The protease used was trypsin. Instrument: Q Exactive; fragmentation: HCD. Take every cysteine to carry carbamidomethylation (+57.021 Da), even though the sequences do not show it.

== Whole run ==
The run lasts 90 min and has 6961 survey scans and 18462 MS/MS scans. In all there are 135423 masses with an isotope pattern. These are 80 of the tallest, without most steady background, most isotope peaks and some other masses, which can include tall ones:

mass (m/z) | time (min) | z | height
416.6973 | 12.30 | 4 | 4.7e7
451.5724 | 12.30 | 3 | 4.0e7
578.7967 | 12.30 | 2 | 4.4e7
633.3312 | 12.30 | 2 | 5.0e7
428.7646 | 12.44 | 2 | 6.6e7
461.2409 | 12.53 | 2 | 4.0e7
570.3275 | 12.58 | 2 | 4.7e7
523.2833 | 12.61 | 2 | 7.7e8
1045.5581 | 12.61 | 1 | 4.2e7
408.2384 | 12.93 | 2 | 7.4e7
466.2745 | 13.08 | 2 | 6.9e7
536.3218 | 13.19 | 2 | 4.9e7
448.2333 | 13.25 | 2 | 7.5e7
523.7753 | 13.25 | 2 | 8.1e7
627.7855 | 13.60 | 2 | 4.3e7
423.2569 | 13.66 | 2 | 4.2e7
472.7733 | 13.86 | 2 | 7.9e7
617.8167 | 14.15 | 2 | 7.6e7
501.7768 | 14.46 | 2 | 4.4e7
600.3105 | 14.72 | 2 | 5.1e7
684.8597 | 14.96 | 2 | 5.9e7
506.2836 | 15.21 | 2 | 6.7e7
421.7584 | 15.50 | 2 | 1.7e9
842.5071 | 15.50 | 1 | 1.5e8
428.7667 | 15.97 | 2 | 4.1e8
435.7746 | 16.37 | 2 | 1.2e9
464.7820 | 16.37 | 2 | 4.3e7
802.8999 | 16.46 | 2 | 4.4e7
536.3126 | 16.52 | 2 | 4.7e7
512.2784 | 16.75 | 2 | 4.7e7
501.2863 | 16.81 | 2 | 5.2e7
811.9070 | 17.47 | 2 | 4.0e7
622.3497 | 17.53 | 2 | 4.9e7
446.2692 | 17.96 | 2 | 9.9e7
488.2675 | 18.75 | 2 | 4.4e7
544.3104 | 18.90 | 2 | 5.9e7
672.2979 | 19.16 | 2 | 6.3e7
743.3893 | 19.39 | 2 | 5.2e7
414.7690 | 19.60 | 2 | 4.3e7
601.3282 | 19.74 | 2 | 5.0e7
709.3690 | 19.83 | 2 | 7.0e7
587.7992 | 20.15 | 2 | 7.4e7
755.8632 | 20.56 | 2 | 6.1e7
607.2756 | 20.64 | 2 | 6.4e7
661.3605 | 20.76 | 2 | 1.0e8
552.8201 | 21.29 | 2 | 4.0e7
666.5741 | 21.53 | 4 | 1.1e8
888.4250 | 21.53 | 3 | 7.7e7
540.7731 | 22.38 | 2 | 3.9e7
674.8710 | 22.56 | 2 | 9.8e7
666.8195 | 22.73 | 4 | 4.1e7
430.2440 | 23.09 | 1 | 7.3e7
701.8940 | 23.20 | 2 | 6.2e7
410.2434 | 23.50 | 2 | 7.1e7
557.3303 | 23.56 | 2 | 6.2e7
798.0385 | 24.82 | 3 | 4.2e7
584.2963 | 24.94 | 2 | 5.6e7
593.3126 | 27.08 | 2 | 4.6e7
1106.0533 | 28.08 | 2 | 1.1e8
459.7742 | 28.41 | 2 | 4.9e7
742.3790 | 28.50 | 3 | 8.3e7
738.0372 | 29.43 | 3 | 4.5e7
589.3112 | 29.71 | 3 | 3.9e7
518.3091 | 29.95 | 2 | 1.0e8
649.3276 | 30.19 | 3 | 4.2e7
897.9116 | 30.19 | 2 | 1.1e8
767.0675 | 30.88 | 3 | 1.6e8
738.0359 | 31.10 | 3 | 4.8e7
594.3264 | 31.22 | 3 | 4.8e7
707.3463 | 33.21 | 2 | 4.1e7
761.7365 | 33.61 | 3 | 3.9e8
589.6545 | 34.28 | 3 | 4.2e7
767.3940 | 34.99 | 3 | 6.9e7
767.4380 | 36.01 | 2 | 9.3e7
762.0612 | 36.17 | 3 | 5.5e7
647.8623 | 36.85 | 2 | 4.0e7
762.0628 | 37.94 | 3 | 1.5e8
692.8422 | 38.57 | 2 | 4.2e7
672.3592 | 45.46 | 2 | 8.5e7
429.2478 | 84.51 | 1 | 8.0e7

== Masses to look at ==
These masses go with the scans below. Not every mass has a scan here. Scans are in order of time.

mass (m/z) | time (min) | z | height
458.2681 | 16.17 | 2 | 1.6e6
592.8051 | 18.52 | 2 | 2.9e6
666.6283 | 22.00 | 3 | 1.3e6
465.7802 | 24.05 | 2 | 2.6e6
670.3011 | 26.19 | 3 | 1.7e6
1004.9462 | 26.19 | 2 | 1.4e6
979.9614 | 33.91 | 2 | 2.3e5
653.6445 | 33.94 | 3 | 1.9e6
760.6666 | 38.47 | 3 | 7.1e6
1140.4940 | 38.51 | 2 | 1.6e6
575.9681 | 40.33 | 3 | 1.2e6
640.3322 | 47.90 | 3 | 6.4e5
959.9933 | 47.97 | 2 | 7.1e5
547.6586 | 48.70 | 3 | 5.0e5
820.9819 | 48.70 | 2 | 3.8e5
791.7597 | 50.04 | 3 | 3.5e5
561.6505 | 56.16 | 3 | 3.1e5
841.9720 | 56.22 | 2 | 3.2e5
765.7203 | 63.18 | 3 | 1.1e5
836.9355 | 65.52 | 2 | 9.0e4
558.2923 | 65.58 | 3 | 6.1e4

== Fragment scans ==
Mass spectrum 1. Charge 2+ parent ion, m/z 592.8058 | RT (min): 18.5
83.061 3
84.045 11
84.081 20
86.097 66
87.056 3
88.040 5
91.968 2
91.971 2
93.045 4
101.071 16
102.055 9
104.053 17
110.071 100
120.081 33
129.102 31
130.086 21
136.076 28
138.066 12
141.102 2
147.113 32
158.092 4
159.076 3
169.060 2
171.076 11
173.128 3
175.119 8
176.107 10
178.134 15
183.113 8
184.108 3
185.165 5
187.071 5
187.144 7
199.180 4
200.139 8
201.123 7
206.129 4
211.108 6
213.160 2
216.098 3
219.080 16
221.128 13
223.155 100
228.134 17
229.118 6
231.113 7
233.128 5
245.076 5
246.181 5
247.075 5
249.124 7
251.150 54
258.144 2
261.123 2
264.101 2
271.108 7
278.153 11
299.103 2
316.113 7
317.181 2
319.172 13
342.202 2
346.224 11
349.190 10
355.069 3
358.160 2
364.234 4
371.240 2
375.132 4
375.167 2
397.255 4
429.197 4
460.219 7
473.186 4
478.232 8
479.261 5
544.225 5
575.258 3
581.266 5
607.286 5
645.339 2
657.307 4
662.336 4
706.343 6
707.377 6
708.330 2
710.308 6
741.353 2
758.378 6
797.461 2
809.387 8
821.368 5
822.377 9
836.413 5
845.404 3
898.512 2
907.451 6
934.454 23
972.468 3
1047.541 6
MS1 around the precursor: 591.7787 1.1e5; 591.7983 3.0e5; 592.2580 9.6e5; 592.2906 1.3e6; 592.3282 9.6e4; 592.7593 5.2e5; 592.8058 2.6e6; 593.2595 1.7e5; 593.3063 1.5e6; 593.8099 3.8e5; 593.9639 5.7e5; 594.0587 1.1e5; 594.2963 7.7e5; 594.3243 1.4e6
Candidate sequences: {"HIIDIDEAMK": "99%"}
Marked peaks: y1 at 147.113; y2 at 278.153; y3 at 349.190; y4 at 478.232; y6 at 706.343; y7 at 821.368; y8 at 934.454; y9 at 1047.541; b2 at 251.150; b3 at 364.234; b4 at 479.261; b6 at 707.377; b7 at 836.413; b8 at 907.451; y1-H2O at 129.102; y1-NH3 at 130.086; y2-NH3 at 261.123; y4-H2O at 460.219; b3-H2O at 346.224; a2 at 223.155; int ID-CO at 201.123; int ID at 229.118; int DE at 245.076; int DEA at 316.113; int IID at 342.202; int IDE at 358.160; int IDEA at 429.197; int DIDE at 473.186; imm. E-H2O at 84.045; imm. K-NH3 at 84.081; imm. L/I at 86.097; imm. D at 88.040; imm. E at 102.055; imm. M at 104.053; imm. H at 110.071

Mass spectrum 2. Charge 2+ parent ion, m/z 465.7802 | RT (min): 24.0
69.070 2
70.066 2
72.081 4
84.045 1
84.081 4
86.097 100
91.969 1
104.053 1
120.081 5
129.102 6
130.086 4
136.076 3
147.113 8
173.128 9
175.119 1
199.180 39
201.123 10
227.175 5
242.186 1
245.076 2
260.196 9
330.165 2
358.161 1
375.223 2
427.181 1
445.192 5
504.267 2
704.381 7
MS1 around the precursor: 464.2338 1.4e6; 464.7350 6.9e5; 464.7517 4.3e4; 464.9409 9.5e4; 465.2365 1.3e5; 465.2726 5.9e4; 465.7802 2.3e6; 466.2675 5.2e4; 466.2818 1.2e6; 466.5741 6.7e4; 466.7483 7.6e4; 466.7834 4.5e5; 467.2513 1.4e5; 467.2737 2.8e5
Candidate sequences: {"LISIEDIK": "85%"}
Marked peaks: y1 at 147.113; y2 at 260.196; y3 at 375.223; y4 at 504.267; y6 at 704.381; b2 at 227.175; y1-H2O at 129.102; y1-NH3 at 130.086; y2-H2O at 242.186; a2 at 199.180; int IS-CO at 173.128; int IS at 201.123; int ED at 245.076; int SIE at 330.165; int IED at 358.161; int SIED at 445.192; imm. E-H2O at 84.045; imm. K-NH3 at 84.081; imm. L/I at 86.097

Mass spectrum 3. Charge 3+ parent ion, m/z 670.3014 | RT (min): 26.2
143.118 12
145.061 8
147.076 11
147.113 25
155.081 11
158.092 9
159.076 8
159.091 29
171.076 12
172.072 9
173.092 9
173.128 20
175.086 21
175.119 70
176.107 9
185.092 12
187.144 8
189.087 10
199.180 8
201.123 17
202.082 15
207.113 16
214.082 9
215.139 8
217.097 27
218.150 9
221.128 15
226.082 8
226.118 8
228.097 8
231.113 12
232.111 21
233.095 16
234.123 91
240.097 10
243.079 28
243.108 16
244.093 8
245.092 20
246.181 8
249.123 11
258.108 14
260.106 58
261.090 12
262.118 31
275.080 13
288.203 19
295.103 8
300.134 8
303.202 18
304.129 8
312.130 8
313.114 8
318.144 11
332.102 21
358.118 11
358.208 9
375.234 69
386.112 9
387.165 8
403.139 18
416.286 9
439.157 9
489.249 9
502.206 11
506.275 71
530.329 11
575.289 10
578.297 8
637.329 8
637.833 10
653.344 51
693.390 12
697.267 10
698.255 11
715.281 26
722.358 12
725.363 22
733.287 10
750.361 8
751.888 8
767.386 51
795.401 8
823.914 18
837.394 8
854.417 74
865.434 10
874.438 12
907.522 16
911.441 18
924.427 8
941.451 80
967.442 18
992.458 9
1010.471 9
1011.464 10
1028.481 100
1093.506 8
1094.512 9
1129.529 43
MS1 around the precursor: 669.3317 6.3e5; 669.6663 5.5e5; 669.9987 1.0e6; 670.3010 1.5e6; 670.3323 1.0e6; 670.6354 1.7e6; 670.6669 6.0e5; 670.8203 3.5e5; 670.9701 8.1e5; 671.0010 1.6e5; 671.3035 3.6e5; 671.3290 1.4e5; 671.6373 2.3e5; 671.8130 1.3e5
Candidate sequences: {"VCNGASGSFTSSSNFMSIR": "99%"}
Marked peaks: y1 at 175.119; y2 at 288.203; y3 at 375.234; y4 at 506.275; y5 at 653.344; y6 at 767.386; y7 at 854.417; y8 at 941.451; y9 at 1028.481; y10 at 1129.529; b2 at 260.106; b5 at 502.206; b8 at 733.287; y1-NH3 at 158.092; y3-NH3 at 358.208; y4-NH3 at 489.249; y6-NH3 at 750.361; y7-NH3 at 837.394; y8-NH3 at 924.427; y9-H2O at 1010.471; y9-NH3 at 1011.464; b8-H2O at 715.281; a2 at 232.111; int SG at 145.061; int AS at 159.076; int TS-H2O at 171.076; int NG at 172.072; int SI-CO at 173.128; int TS at 189.087; int SI at 201.123; int SN at 202.082; int FT-CO at 221.128; int FT-H2O at 231.113; int NF-CO at 234.123; int NGA at 243.108; int FT at 249.123; int NF at 262.118; int CN at 275.080; int CNG at 332.102; int CNGA at 403.139

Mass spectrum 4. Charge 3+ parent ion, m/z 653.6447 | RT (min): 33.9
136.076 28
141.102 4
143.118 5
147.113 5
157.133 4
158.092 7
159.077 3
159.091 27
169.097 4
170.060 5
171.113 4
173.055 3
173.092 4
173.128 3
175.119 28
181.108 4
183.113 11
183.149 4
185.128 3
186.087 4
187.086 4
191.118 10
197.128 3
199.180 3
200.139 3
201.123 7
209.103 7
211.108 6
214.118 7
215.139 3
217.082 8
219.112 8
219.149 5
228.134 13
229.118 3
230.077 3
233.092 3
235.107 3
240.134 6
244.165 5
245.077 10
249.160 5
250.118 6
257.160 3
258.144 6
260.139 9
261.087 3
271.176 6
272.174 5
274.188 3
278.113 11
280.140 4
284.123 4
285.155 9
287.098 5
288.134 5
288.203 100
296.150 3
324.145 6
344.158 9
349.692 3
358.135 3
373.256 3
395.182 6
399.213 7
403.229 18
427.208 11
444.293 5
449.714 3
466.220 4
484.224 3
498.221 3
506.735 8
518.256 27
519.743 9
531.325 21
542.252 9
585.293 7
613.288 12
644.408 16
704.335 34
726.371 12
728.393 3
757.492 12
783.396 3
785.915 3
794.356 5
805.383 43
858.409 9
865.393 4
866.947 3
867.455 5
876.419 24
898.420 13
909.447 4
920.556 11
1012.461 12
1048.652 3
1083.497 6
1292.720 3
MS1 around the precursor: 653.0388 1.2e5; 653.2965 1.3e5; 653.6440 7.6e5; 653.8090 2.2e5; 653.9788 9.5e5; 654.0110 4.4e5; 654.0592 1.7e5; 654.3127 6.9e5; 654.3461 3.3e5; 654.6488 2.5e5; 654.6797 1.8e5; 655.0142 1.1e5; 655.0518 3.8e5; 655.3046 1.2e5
Candidate sequences: {"FAAHWLGDNAATWDDLR": "99%"}
Marked peaks: y1 at 175.119; y2 at 288.203; y3 at 403.229; y4 at 518.256; y5 at 704.335; y6 at 805.383; y7 at 876.419; b2 at 219.112; b4 at 427.208; b5 at 613.288; b6 at 726.371; b7 at 783.396; b8 at 898.420; b8++ at 449.714; b9 at 1012.461; b9++ at 506.735; b10 at 1083.497; b10++ at 542.252; y1-NH3 at 158.092; y2-NH3 at 271.176; y5-NH3++ at 344.158; y7-H2O at 858.409; b9-NH3++ at 498.221; a2 at 191.118; a4 at 399.213; a5 at 585.293; int LG-CO at 143.118; int LG at 171.113; int GD at 173.055; int AT at 173.092; int AH-CO at 181.108; int NA at 186.087; int DL-CO at 201.123; int AH at 209.103; int DL at 229.118; int DN at 230.077; int TW-CO at 260.139; int AAH at 280.140; int GDN at 287.098; int TW at 288.134; int HW-CO at 296.150; int HW at 324.145; int GDNA at 358.135; int AHW at 395.182; int AAHW at 466.220; imm. W at 159.091

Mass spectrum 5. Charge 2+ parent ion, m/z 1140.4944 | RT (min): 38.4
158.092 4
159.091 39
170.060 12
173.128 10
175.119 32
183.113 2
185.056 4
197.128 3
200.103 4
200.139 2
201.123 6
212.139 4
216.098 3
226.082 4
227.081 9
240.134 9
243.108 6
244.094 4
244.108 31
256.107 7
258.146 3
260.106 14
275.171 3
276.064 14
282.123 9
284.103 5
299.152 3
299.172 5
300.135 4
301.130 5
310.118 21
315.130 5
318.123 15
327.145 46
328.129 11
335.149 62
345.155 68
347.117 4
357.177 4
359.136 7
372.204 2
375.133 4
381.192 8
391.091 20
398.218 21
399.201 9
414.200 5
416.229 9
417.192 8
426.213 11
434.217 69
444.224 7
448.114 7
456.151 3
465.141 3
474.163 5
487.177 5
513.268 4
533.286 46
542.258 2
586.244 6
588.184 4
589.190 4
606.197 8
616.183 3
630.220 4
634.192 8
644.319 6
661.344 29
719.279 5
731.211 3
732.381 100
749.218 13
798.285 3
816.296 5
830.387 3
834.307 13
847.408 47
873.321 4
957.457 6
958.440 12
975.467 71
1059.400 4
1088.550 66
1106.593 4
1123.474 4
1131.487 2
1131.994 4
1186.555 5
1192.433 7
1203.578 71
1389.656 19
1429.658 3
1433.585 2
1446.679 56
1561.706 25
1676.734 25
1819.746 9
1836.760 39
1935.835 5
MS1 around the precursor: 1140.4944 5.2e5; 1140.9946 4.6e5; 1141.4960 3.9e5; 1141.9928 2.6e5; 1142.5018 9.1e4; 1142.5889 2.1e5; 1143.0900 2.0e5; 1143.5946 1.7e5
Candidate sequences: {"WGTVCDDGWDIQDAQVVCR": "99%"}
Marked peaks: y1 at 175.119; y2 at 335.149; y3 at 434.217; y4 at 533.286; y5 at 661.344; y6 at 732.381; y7 at 847.408; y8 at 975.467; y9 at 1088.550; y10 at 1203.578; y11 at 1389.656; y12 at 1446.679; y13 at 1561.706; y14 at 1676.734; y15 at 1836.760; y16 at 1935.835; b2 at 244.108; b3 at 345.155; b4 at 444.224; b6 at 719.279; b7 at 834.307; b10 at 1192.433; b12 at 1433.585; y1-NH3 at 158.092; y2-NH3 at 318.123; y3-NH3 at 417.192; y5-NH3 at 644.319; y7-NH3 at 830.387; y8-H2O at 957.457; y8-NH3 at 958.440; y10-NH3 at 1186.555; y12-NH3 at 1429.658; y15-NH3 at 1819.746; b3-H2O at 327.145; b4-H2O at 426.213; b5-H2O at 586.244; b7-H2O at 816.296; b8-H2O at 873.321; b9-H2O at 1059.400; a4 at 416.229; prec-H2O++ at 1131.487; int TV-CO at 173.128; int TV-H2O at 183.113; int AQ at 200.103; int TV at 201.123; int QD-CO at 216.098; int GTV-H2O at 240.134; int QD at 244.094; int GTV at 258.146; int VC at 260.106; int CD at 276.064; int AQV at 299.172; int QDA at 315.130; int DIQ at 357.177; int DGW at 359.136; int VCD at 375.133; int CDD at 391.091; int DAQV at 414.200; int CDDG at 448.114; int DDGW at 474.163; imm. W at 159.091; prec-H2O++ isotope at 1131.994

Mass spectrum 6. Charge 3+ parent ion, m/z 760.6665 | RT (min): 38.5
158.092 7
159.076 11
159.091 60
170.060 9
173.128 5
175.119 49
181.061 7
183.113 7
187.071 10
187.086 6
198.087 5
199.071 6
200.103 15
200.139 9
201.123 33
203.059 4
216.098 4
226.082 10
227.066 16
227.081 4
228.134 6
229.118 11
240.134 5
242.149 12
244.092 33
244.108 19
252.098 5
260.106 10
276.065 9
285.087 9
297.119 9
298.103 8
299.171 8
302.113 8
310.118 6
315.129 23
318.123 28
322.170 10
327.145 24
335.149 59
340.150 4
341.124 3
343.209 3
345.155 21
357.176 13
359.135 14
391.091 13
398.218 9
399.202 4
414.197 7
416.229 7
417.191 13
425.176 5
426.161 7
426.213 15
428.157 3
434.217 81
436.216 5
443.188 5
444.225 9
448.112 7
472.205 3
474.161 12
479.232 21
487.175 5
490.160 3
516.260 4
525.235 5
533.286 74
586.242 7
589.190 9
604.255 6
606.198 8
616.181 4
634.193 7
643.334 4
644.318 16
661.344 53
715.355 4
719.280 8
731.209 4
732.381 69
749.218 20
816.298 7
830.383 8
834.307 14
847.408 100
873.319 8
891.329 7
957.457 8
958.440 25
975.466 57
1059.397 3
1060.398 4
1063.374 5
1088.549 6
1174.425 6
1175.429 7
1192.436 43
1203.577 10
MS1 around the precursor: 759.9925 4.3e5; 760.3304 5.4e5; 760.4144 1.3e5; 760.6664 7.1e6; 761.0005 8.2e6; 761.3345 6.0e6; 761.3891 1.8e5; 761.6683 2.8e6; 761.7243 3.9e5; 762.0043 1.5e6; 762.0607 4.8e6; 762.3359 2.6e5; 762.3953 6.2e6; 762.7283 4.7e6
The same neutral mass as scan 5, in a different charge state and at about the same time. The peaks in common include that scan's y3, y4, y5, y6, y7, y8, y9 and y10.
Candidate sequences: {"WGTVCDDGWDIQDAQVVCR": "99%"}
Marked peaks: y1 at 175.119; y2 at 335.149; y3 at 434.217; y4 at 533.286; y5 at 661.344; y6 at 732.381; y7 at 847.408; y8 at 975.466; y9 at 1088.549; y10 at 1203.577; b2 at 244.108; b3 at 345.155; b4 at 444.225; b5 at 604.255; b6 at 719.280; b7 at 834.307; b8 at 891.329; b10 at 1192.436; y1-NH3 at 158.092; y2-NH3 at 318.123; y3-NH3 at 417.191; y4-NH3 at 516.260; y5-NH3 at 644.318; y6-NH3 at 715.355; y7-NH3 at 830.383; y8-H2O at 957.457; y8-NH3 at 958.440; y8-H2O++ at 479.232; b3-H2O at 327.145; b4-H2O at 426.213; b5-H2O at 586.242; b7-H2O at 816.298; b8-H2O at 873.319; b9-H2O at 1059.397; b10-H2O at 1174.425; a4 at 416.229; int GT at 159.076; int TV-CO at 173.128; int TV-H2O at 183.113; int DA at 187.071; int AQ at 200.103; int QV-CO at 200.139; int TV at 201.123; int QD-CO at 216.098; int QV at 228.134; int DI at 229.118; int IQ at 242.149; int QD at 244.092; int VC at 260.106; int CD at 276.065; int AQV at 299.171; int WD at 302.113; int QDA at 315.129; int DIQ at 357.176; int DGW at 359.135; int CDD at 391.091; int DAQV at 414.197; int QDAQ at 443.188; int CDDG at 448.112; int DIQD at 472.205; int DDGW at 474.161; int VCDD at 490.160; imm. W at 159.091; b9-H2O isotope at 1060.398; b10-H2O isotope at 1175.429

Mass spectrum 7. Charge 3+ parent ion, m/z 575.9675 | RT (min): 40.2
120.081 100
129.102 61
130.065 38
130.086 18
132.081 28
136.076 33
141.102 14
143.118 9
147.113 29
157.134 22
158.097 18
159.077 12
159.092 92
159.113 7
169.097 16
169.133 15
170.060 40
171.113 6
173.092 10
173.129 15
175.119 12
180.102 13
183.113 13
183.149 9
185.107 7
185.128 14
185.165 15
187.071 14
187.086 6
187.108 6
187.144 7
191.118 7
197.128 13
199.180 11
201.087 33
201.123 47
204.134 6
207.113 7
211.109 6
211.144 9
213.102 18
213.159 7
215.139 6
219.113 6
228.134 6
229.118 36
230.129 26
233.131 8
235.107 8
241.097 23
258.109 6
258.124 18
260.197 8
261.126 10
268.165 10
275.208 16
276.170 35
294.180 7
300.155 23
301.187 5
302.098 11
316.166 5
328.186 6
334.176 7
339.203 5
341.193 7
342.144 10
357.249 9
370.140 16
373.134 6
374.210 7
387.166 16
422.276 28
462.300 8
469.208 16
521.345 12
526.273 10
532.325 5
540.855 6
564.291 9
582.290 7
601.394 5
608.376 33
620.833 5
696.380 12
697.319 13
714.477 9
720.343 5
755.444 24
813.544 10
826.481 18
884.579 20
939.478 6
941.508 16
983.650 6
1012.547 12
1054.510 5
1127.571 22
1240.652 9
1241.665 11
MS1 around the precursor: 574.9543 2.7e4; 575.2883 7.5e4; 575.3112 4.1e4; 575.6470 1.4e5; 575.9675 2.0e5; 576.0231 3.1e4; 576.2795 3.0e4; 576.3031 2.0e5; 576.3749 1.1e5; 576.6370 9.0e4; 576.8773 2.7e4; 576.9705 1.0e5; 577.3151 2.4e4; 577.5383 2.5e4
Candidate sequences: {"WAEVLDADAFSVFKK": "99%"}
Marked peaks: y1 at 147.113; y2 at 275.208; y3 at 422.276; y4 at 521.345; y5 at 608.376; y6 at 755.444; y7 at 826.481; y8 at 941.508; y9 at 1012.547; y10 at 1127.571; y10++ at 564.291; y11 at 1240.652; y11++ at 620.833; b2 at 258.124; b3 at 387.166; y1-H2O at 129.102; y1-NH3 at 130.086; a2 at 230.129; int ADA at 258.109; int AEV at 300.155; int DAD at 302.098; int FSV-H2O at 316.166; int VLD at 328.186; int FSV at 334.176; int DADA at 373.134; imm. F at 120.081; imm. W at 159.092; y11 isotope at 1241.665

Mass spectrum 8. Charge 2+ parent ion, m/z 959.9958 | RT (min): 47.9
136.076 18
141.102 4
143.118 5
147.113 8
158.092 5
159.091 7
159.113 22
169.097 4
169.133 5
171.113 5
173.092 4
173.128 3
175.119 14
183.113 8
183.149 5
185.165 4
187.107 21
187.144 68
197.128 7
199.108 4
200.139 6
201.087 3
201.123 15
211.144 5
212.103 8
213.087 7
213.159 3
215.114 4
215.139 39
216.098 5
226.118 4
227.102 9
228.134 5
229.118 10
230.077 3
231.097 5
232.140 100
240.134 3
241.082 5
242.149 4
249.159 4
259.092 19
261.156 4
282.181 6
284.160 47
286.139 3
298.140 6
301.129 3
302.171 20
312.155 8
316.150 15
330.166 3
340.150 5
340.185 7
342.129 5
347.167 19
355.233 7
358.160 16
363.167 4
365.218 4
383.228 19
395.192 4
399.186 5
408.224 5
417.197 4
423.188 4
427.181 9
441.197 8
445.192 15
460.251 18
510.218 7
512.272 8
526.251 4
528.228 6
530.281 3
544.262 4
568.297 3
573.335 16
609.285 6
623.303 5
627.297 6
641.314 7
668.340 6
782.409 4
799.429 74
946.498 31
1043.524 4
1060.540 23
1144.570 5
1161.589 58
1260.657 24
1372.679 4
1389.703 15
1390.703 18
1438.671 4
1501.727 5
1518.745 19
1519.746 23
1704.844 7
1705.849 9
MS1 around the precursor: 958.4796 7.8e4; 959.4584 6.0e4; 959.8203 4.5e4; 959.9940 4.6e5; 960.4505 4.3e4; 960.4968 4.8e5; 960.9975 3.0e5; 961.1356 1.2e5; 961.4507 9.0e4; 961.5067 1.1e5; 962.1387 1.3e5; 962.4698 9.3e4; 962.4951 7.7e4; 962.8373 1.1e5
Candidate sequences: {"TISVEEVTNFPEILDGR": "99%"}
Marked peaks: y1 at 175.119; y2 at 232.140; y3 at 347.167; y4 at 460.251; y5 at 573.335; y7 at 799.429; y8 at 946.498; y9 at 1060.540; y10 at 1161.589; y11 at 1260.657; y12 at 1389.703; y13 at 1518.745; y15 at 1704.844; b2 at 215.139; b3 at 302.171; b5 at 530.281; y1-NH3 at 158.092; y2-NH3 at 215.114; y7-NH3 at 782.409; y9-NH3 at 1043.524; y10-NH3 at 1144.570; y12-NH3 at 1372.679; y13-NH3 at 1501.727; b2-H2O at 197.128; b3-H2O at 284.160; b4-H2O at 383.228; b5-H2O at 512.272; b6-H2O at 641.314; a2 at 187.144; int SV-CO at 159.113; int SV-H2O at 169.097; int IS-CO at 173.128; int IS-H2O at 183.113; int SV at 187.107; int PE-CO at 199.108; int IS at 201.123; int TN at 216.098; int PE at 227.102; int VE at 229.118; int EE-CO at 231.097; int EE-H2O at 241.082; int EE at 259.092; int LDG at 286.139; int SVE-H2O at 298.140; int EVT-H2O at 312.155; int SVE at 316.150; int EVT at 330.166; int VEE-H2O at 340.150; int PEI at 340.185; int VEE at 358.160; int TNF at 363.167; int SVEE at 445.192; int PEILD at 568.297; y12 isotope at 1390.703; y13 isotope at 1519.746; y15 isotope at 1705.849

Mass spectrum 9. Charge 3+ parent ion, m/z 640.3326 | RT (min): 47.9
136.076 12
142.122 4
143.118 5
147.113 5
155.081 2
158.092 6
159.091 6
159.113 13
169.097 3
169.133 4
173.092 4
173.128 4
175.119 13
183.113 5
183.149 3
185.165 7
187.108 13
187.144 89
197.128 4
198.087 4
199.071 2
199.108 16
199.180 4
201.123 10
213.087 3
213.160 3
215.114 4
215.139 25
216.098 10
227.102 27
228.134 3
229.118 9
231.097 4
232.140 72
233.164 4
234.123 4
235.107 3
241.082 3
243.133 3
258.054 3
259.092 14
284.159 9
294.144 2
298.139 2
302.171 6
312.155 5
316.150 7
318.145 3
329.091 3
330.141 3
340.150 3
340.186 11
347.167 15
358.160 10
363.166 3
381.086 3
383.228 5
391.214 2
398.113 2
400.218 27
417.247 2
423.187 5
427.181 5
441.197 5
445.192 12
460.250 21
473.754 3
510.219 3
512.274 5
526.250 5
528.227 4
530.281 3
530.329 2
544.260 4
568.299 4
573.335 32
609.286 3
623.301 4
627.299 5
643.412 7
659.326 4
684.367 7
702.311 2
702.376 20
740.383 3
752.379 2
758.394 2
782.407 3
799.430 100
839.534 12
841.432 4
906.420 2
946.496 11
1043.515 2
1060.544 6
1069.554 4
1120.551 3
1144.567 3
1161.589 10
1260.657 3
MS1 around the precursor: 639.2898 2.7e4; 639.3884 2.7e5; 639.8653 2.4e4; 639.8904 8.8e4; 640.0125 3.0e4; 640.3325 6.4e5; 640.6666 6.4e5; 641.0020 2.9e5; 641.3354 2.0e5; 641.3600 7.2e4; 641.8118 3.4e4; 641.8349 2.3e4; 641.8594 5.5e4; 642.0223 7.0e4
Same neutral mass as scan 8, at another charge and at about the same time. Shared peaks include that scan's y3, y4, y5, y7, y8, y9, y10 and y11.
Candidate sequences: {"TISVEEVTNFPEILDGR": "99%"}
Marked peaks: y1 at 175.119; y2 at 232.140; y3 at 347.167; y4 at 460.250; y5 at 573.335; y6 at 702.376; y7 at 799.430; y7++ at 400.218; y8 at 946.496; y8++ at 473.754; y9 at 1060.544; y10 at 1161.589; y11 at 1260.657; b2 at 215.139; b3 at 302.171; b5 at 530.281; b6 at 659.326; b7 at 758.394; b10 at 1120.551; y1-NH3 at 158.092; y2-NH3 at 215.114; y3-NH3 at 330.141; y6-H2O at 684.367; y7-NH3 at 782.407; y7-H2O++ at 391.214; y9-NH3 at 1043.515; y10-NH3 at 1144.567; b2-H2O at 197.128; b3-H2O at 284.159; b4-H2O at 383.228; b5-H2O at 512.274; b7-H2O at 740.383; b8-H2O at 841.432; a2 at 187.144; int SV-CO at 159.113; int SV-H2O at 169.097; int IS-CO at 173.128; int IS-H2O at 183.113; int SV at 187.108; int TN-H2O at 198.087; int PE-CO at 199.108; int IS at 201.123; int TN at 216.098; int PE at 227.102; int VE at 229.118; int EE-CO at 231.097; int EE-H2O at 241.082; int EI at 243.133; int EE at 259.092; int SVE-H2O at 298.139; int SVE at 316.150; int VEE-H2O at 340.150; int PEI at 340.186; int VEE at 358.160; int TNF at 363.166; int SVEE at 445.192; int PEILD at 568.299

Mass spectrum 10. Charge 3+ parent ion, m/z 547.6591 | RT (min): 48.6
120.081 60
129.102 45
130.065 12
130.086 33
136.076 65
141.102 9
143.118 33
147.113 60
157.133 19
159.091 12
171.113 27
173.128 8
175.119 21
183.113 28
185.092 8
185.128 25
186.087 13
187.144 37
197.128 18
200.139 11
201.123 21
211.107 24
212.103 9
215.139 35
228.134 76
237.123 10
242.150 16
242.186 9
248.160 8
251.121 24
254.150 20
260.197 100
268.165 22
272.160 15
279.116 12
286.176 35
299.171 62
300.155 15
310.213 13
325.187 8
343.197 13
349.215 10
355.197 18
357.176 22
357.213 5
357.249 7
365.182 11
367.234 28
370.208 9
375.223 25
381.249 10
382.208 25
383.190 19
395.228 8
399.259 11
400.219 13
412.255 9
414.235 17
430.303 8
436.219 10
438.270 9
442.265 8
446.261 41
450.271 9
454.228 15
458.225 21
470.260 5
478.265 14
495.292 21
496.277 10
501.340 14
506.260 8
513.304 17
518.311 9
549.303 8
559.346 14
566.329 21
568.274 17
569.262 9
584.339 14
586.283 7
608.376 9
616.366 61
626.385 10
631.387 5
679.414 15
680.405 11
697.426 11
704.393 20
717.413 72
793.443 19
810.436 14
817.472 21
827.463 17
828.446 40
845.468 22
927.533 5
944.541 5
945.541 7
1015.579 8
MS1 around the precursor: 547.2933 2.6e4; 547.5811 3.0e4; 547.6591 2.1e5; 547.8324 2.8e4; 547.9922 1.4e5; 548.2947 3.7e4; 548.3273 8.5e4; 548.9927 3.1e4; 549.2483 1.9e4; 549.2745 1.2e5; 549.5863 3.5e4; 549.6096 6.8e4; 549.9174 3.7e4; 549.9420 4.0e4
Candidate sequences: {"LNALTLAVQTGLADIK": "99%"}
Marked peaks: y1 at 147.113; y2 at 260.197; y3 at 375.223; y4 at 446.261; y5 at 559.346; y6 at 616.366; y7 at 717.413; y8 at 845.468; y9 at 944.541; y10 at 1015.579; b2 at 228.134; b3 at 299.171; b4 at 412.255; b5 at 513.304; b6 at 626.385; b7 at 697.426; y1-H2O at 129.102; y1-NH3 at 130.086; y2-H2O at 242.186; y3-H2O at 357.213; y8-H2O at 827.463; y8-NH3 at 828.446; y8-H2O++ at 414.235; b2-NH3 at 211.107; b4-NH3 at 395.228; b5-H2O at 495.292; b5-NH3 at 496.277; b6-H2O at 608.376; b7-H2O at 679.414; a2 at 200.139; int AV-CO at 143.118; int AL-CO at 157.133; int AV at 171.113; int AL at 185.128; int NA at 186.087; int LT-CO at 187.144; int LT-H2O at 197.128; int LT at 215.139; int GLA at 242.150; int TGL-H2O at 254.150; int ALT-H2O at 268.165; int TGL at 272.160; int ALT at 286.176; int LAD at 300.155; int TGLA at 343.197; int GLAD at 357.176; int ALTL at 399.259; int NALT at 400.219

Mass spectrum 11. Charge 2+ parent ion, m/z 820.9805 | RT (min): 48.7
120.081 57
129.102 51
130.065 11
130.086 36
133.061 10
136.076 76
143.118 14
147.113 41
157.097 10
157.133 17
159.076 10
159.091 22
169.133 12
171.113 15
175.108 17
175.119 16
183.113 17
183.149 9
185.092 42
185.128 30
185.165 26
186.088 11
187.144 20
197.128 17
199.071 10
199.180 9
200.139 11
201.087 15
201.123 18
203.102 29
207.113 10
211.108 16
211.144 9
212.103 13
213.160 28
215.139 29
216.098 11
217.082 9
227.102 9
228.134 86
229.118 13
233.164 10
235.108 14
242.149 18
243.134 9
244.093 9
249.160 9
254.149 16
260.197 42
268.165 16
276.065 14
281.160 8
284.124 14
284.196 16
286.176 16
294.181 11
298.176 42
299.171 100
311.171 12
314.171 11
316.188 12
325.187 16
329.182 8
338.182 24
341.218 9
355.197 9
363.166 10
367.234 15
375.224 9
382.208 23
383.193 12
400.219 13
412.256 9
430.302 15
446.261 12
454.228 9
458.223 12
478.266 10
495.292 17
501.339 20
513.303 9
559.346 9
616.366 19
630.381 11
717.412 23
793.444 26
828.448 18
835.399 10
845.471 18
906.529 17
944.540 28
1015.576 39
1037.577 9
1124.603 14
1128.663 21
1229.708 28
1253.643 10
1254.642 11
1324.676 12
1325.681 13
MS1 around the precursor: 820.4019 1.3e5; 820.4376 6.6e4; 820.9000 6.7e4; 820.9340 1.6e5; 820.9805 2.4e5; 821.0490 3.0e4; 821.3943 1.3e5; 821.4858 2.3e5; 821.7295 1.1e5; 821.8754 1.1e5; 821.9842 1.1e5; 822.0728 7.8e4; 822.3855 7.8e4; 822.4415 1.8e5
Same neutral mass as scan 10, in a different charge state and at about the same time. The peaks in common include scan 10's y3, y4, y5, y6, y7, y8, y9 and y10.
Candidate sequences: {"LNALTLAVQTGLADIK": "99%"}
Marked peaks: y1 at 147.113; y2 at 260.197; y3 at 375.224; y4 at 446.261; y5 at 559.346; y6 at 616.366; y7 at 717.412; y8 at 845.471; y9 at 944.540; y10 at 1015.576; y11 at 1128.663; y12 at 1229.708; b2 at 228.134; b3 at 299.171; b4 at 412.256; b5 at 513.303; y1-H2O at 129.102; y1-NH3 at 130.086; y8-NH3 at 828.448; b2-NH3 at 211.108; b3-H2O at 281.160; b5-H2O at 495.292; a2 at 200.139; int GLA at 242.149; int ALT-H2O at 268.165; int LAV at 284.196; int ALT at 286.176; int VQT-H2O at 311.171; int VQT at 329.182; int NALT at 400.219
Likely interfering peptide: TTLAESM[Oxidation]LFEAGIIK, 2+, precursor 820.44. Ions: b2 at 203.102; b3 at 316.188; y4 at 430.302; y5 at 501.339; y6 at 630.381; y10 at 1124.603; y11 at 1253.643; y12 at 1324.676

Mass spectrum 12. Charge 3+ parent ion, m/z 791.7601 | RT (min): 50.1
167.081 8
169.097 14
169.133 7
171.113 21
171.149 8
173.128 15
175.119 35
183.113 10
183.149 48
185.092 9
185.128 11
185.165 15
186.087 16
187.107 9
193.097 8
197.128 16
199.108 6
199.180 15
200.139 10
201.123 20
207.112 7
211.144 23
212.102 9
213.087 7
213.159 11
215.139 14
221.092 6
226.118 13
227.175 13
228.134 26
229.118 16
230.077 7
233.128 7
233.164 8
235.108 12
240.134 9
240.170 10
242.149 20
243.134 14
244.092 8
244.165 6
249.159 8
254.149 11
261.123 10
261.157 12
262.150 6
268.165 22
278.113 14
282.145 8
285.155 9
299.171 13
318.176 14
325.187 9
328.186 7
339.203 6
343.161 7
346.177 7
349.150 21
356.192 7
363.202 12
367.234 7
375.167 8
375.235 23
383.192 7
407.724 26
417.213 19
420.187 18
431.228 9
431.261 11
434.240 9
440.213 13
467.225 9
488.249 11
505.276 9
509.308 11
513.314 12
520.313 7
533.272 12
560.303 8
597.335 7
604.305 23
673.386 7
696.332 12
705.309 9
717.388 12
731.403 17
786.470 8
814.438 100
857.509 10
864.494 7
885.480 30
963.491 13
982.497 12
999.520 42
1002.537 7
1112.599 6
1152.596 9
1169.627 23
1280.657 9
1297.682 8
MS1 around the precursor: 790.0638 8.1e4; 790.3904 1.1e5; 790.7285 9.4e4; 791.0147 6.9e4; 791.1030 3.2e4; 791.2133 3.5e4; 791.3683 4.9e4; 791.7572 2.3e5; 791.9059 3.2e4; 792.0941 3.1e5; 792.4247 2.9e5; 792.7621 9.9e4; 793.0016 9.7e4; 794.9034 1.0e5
Candidate sequences: {"LGGYAAYGPILQGLNAPINDLSR": "98%"}
Marked peaks: y1 at 175.119; y2 at 262.150; y3 at 375.235; y5 at 604.305; y6 at 717.388; y7 at 814.438; y7++ at 407.724; y8 at 885.480; y9 at 999.520; y10 at 1112.599; y11 at 1169.627; y12 at 1297.682; b2 at 171.113; b3 at 228.134; b6 at 533.272; b7 at 696.332; b10 at 963.491; y8-H2O++ at 434.240; y9-NH3 at 982.497; y11-NH3 at 1152.596; y12-NH3 at 1280.657; a3 at 200.139; a6 at 505.276; int GPI at 268.165; int GGY at 278.113; int GLN at 285.155; int LQG at 299.171; int PIN at 325.187; int IND at 343.161; int GGYA at 349.150; int GLNA at 356.192; int YGPI at 431.228; int PIND at 440.213; int PILQG at 509.308

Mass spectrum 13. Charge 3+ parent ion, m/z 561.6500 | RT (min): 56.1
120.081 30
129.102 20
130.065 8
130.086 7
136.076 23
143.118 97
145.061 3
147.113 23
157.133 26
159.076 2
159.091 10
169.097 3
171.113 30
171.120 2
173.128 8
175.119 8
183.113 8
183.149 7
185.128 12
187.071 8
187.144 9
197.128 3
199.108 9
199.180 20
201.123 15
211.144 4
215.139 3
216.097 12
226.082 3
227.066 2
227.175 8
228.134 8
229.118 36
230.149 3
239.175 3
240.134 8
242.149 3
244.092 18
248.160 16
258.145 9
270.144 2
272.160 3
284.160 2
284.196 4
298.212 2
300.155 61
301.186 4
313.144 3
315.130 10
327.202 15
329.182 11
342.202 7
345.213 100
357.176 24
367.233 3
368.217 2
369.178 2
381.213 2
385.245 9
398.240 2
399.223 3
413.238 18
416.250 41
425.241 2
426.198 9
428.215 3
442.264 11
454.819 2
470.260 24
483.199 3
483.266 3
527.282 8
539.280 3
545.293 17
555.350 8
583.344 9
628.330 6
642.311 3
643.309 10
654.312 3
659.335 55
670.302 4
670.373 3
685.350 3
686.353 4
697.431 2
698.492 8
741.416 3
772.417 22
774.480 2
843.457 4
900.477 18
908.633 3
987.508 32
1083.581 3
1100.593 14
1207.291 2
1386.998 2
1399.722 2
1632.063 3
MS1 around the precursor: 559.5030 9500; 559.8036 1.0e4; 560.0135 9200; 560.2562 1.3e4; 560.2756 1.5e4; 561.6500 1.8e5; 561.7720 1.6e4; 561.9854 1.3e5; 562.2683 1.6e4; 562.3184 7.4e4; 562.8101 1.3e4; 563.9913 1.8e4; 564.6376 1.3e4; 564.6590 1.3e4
Candidate sequences: {"GIIDAILSGAINEAPTK": "99%"}
Marked peaks: y1 at 147.113; y2 at 248.160; y3 at 345.213; y4 at 416.250; y5 at 545.293; y6 at 659.335; y7 at 772.417; y8 at 843.457; y9 at 900.477; y10 at 987.508; y11 at 1100.593; b2 at 171.113; b3 at 284.196; b4 at 399.223; b5 at 470.260; b6 at 583.344; y1-H2O at 129.102; y1-NH3 at 130.086; y2-H2O at 230.149; y3-H2O at 327.202; y4-H2O at 398.240; y5-H2O at 527.282; y6-NH3 at 642.311; b4-H2O at 381.213; a2 at 143.118; a5 at 442.264; a6 at 555.350; int SG at 145.061; int AI-CO at 157.133; int DA-CO at 159.076; int AP at 169.097; int LS-CO at 173.128; int LS-H2O at 183.113; int AI at 185.128; int DA at 187.071; int PT at 199.108; int II-CO at 199.180; int LS at 201.123; int SGA at 216.097; int NE-H2O at 226.082; int II at 227.175; int IN at 228.134; int ID at 229.118; int LSG-H2O at 240.134; int GAI at 242.149; int NE at 244.092; int LSG at 258.145; int APT at 270.144; int AIL at 298.212; int IDA at 300.155; int NEA at 315.130; int LSGA at 329.182; int IID at 342.202; int INE at 357.176; int AILS at 385.245; int IIDA at 413.238; int AINE at 428.215

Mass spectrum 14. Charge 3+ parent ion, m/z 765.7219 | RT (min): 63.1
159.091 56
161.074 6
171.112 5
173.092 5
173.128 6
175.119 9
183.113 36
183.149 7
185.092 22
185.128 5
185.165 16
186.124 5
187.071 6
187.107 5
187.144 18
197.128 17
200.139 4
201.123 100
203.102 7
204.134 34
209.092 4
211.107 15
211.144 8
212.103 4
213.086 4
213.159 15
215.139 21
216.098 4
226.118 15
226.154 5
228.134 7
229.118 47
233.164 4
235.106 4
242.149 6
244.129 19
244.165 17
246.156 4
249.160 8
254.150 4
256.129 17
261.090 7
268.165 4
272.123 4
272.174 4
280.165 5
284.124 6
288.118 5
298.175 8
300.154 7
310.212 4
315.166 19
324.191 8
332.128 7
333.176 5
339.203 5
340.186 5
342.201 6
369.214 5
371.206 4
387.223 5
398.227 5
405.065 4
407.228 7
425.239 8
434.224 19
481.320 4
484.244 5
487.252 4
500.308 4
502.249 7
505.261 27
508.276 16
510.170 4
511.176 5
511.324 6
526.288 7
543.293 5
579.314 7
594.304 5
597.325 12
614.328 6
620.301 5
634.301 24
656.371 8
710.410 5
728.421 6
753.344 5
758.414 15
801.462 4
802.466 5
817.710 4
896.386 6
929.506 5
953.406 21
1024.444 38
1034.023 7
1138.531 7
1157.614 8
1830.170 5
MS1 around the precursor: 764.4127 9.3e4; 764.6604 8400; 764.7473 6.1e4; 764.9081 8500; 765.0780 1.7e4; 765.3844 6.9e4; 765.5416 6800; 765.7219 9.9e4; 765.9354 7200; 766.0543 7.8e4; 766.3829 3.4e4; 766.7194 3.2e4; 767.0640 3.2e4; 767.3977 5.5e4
Candidate sequences: {"EVLTTALDKWIAGMMEATEGK isolated at M+1": "99%"}
Marked peaks: y2 at 204.134; y3 at 333.176; y4 at 434.224; y5 at 505.261; y6 at 634.301; y8 at 896.386; y9 at 953.406; y10 at 1024.444; b2 at 229.118; b3 at 342.201; b7 at 728.421; b10 at 1157.614; b10++ at 579.314; y2-H2O at 186.124; y2-NH3 at 187.107; y3-H2O at 315.166; y5-H2O at 487.252; y5-H2O++ at 244.129; b2-H2O at 211.107; b3-H2O at 324.191; b4-H2O at 425.239; b5-H2O at 526.288; b6-H2O at 597.325; b7-H2O at 710.410; a2 at 201.123; int TA at 173.092; int TT-H2O at 185.092; int AL at 185.128; int VL-CO at 185.165; int EG at 187.071; int LT-CO at 187.144; int LT-H2O at 197.128; int TT at 203.102; int VL at 213.159; int LT at 215.139; int IAG at 242.149; int ME at 261.090; int TEG at 288.118; int ALD at 300.154; int MEA at 332.128; int WIA at 371.206; int LTTA at 387.223; int LDKW at 543.293; imm. W at 159.091

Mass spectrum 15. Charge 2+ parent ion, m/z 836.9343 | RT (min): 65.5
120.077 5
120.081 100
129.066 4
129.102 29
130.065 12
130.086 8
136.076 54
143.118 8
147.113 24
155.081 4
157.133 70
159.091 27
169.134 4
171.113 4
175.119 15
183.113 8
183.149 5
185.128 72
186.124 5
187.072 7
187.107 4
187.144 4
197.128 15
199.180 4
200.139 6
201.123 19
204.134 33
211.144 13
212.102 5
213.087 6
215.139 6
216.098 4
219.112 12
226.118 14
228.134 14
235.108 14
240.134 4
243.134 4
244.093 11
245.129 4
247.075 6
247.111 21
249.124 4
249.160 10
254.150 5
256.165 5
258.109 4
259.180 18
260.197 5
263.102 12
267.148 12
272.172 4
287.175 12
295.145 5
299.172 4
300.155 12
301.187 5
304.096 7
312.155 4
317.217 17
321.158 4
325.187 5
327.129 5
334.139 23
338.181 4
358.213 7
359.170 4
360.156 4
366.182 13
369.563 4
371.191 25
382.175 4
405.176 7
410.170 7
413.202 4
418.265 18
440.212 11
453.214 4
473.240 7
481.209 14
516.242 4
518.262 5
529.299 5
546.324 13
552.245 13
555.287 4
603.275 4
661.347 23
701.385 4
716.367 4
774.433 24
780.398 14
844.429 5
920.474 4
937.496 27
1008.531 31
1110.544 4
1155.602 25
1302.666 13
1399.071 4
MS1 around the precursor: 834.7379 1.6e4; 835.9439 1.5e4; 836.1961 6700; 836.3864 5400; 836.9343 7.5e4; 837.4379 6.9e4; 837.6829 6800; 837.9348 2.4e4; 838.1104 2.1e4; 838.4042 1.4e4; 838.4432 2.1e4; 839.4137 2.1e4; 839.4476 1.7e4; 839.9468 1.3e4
Candidate sequences: {"ALADFFAYLDQTIGK": "99%"}
Marked peaks: y1 at 147.113; y2 at 204.134; y3 at 317.217; y4 at 418.265; y5 at 546.324; y6 at 661.347; y7 at 774.433; y8 at 937.496; y9 at 1008.531; y10 at 1155.602; y11 at 1302.666; b2 at 185.128; b3 at 256.165; b4 at 371.191; b5 at 518.262; y1-H2O at 129.102; y1-NH3 at 130.086; y2-H2O at 186.124; y2-NH3 at 187.107; y5-NH3 at 529.299; y8-NH3 at 920.474; a2 at 157.133; int IG-CO at 143.118; int IG at 171.113; int AD at 187.072; int TI-CO at 187.144; int TI-H2O at 197.128; int TI at 215.139; int DQ-CO at 216.098; int FA at 219.112; int AY at 235.108; int DQ at 244.093; int DF at 263.102; int FF-CO at 267.148; int FF at 295.145; int LAD at 300.155; int ADF at 334.139; int FFA at 366.182; int FAY at 382.175; int DFF at 410.170; int ADFF at 481.209; imm. F at 120.081; imm. Y at 136.076

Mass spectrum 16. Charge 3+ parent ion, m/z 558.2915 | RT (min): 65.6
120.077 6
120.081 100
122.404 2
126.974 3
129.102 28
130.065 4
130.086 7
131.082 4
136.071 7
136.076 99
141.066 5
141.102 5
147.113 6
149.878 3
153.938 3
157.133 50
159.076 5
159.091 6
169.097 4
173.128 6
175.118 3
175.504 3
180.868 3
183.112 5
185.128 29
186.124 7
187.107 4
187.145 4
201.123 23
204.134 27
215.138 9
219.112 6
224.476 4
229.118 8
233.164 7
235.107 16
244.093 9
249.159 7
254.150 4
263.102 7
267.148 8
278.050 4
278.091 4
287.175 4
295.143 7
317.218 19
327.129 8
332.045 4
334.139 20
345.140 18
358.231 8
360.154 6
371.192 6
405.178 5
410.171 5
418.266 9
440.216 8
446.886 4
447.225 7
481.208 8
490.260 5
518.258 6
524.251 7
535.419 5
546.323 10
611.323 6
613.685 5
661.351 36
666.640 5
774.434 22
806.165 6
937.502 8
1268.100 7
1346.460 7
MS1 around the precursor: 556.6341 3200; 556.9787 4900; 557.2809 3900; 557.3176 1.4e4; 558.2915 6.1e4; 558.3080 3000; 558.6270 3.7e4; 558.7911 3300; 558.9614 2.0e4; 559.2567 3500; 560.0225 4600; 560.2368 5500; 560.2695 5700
Same neutral mass as scan 15, at another charge and at about the same time. Recurring here: that scan's y1, y2, y3, y4, y5, y6, y7 and y8.
Candidate sequences: {"ALADFFAYLDQTIGK": "99%"}
Marked peaks: y1 at 147.113; y2 at 204.134; y3 at 317.218; y4 at 418.266; y5 at 546.323; y6 at 661.351; y7 at 774.434; y8 at 937.502; b2 at 185.128; b4 at 371.192; b5 at 518.258; y1-H2O at 129.102; y1-NH3 at 130.086; y2-H2O at 186.124; y2-NH3 at 187.107; y4-NH3++ at 201.123; a2 at 157.133; int TI-CO at 187.145; int TI at 215.138; int FA at 219.112; int LD at 229.118; int AY at 235.107; int DQ at 244.093; int DF at 263.102; int FF-CO at 267.148; int FF at 295.143; int DQT-H2O at 327.129; int ADF at 334.139; int DQT at 345.140; int DFF at 410.171; int LADF at 447.225; int ADFF at 481.208; imm. F at 120.081; imm. Y at 136.076

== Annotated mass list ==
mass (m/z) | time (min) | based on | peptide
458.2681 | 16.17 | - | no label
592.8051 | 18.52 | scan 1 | HIIDIDEAMK
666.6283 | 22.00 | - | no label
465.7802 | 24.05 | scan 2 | LISIEDIK
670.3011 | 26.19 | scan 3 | VCNGASGSFTSSSNFMSIR
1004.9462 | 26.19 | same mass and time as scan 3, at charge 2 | VCNGASGSFTSSSNFMSIR
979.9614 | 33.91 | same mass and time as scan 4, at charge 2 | FAAHWLGDNAATWDDLR
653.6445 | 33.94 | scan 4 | FAAHWLGDNAATWDDLR
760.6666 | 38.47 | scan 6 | WGTVCDDGWDIQDAQVVCR
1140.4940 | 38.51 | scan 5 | WGTVCDDGWDIQDAQVVCR
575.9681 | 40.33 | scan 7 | WAEVLDADAFSVFKK
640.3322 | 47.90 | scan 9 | TISVEEVTNFPEILDGR
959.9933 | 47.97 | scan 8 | TISVEEVTNFPEILDGR
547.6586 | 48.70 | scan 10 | LNALTLAVQTGLADIK
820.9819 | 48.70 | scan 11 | LNALTLAVQTGLADIK
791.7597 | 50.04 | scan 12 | LGGYAAYGPILQGLNAPINDLSR
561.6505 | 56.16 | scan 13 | GIIDAILSGAINEAPTK
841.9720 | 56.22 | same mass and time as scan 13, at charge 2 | GIIDAILSGAINEAPTK
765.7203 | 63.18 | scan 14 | EVLTTALDKWIAGMMEATEGK isolated at M+1
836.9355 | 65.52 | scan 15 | ALADFFAYLDQTIGK
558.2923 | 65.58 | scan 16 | ALADFFAYLDQTIGK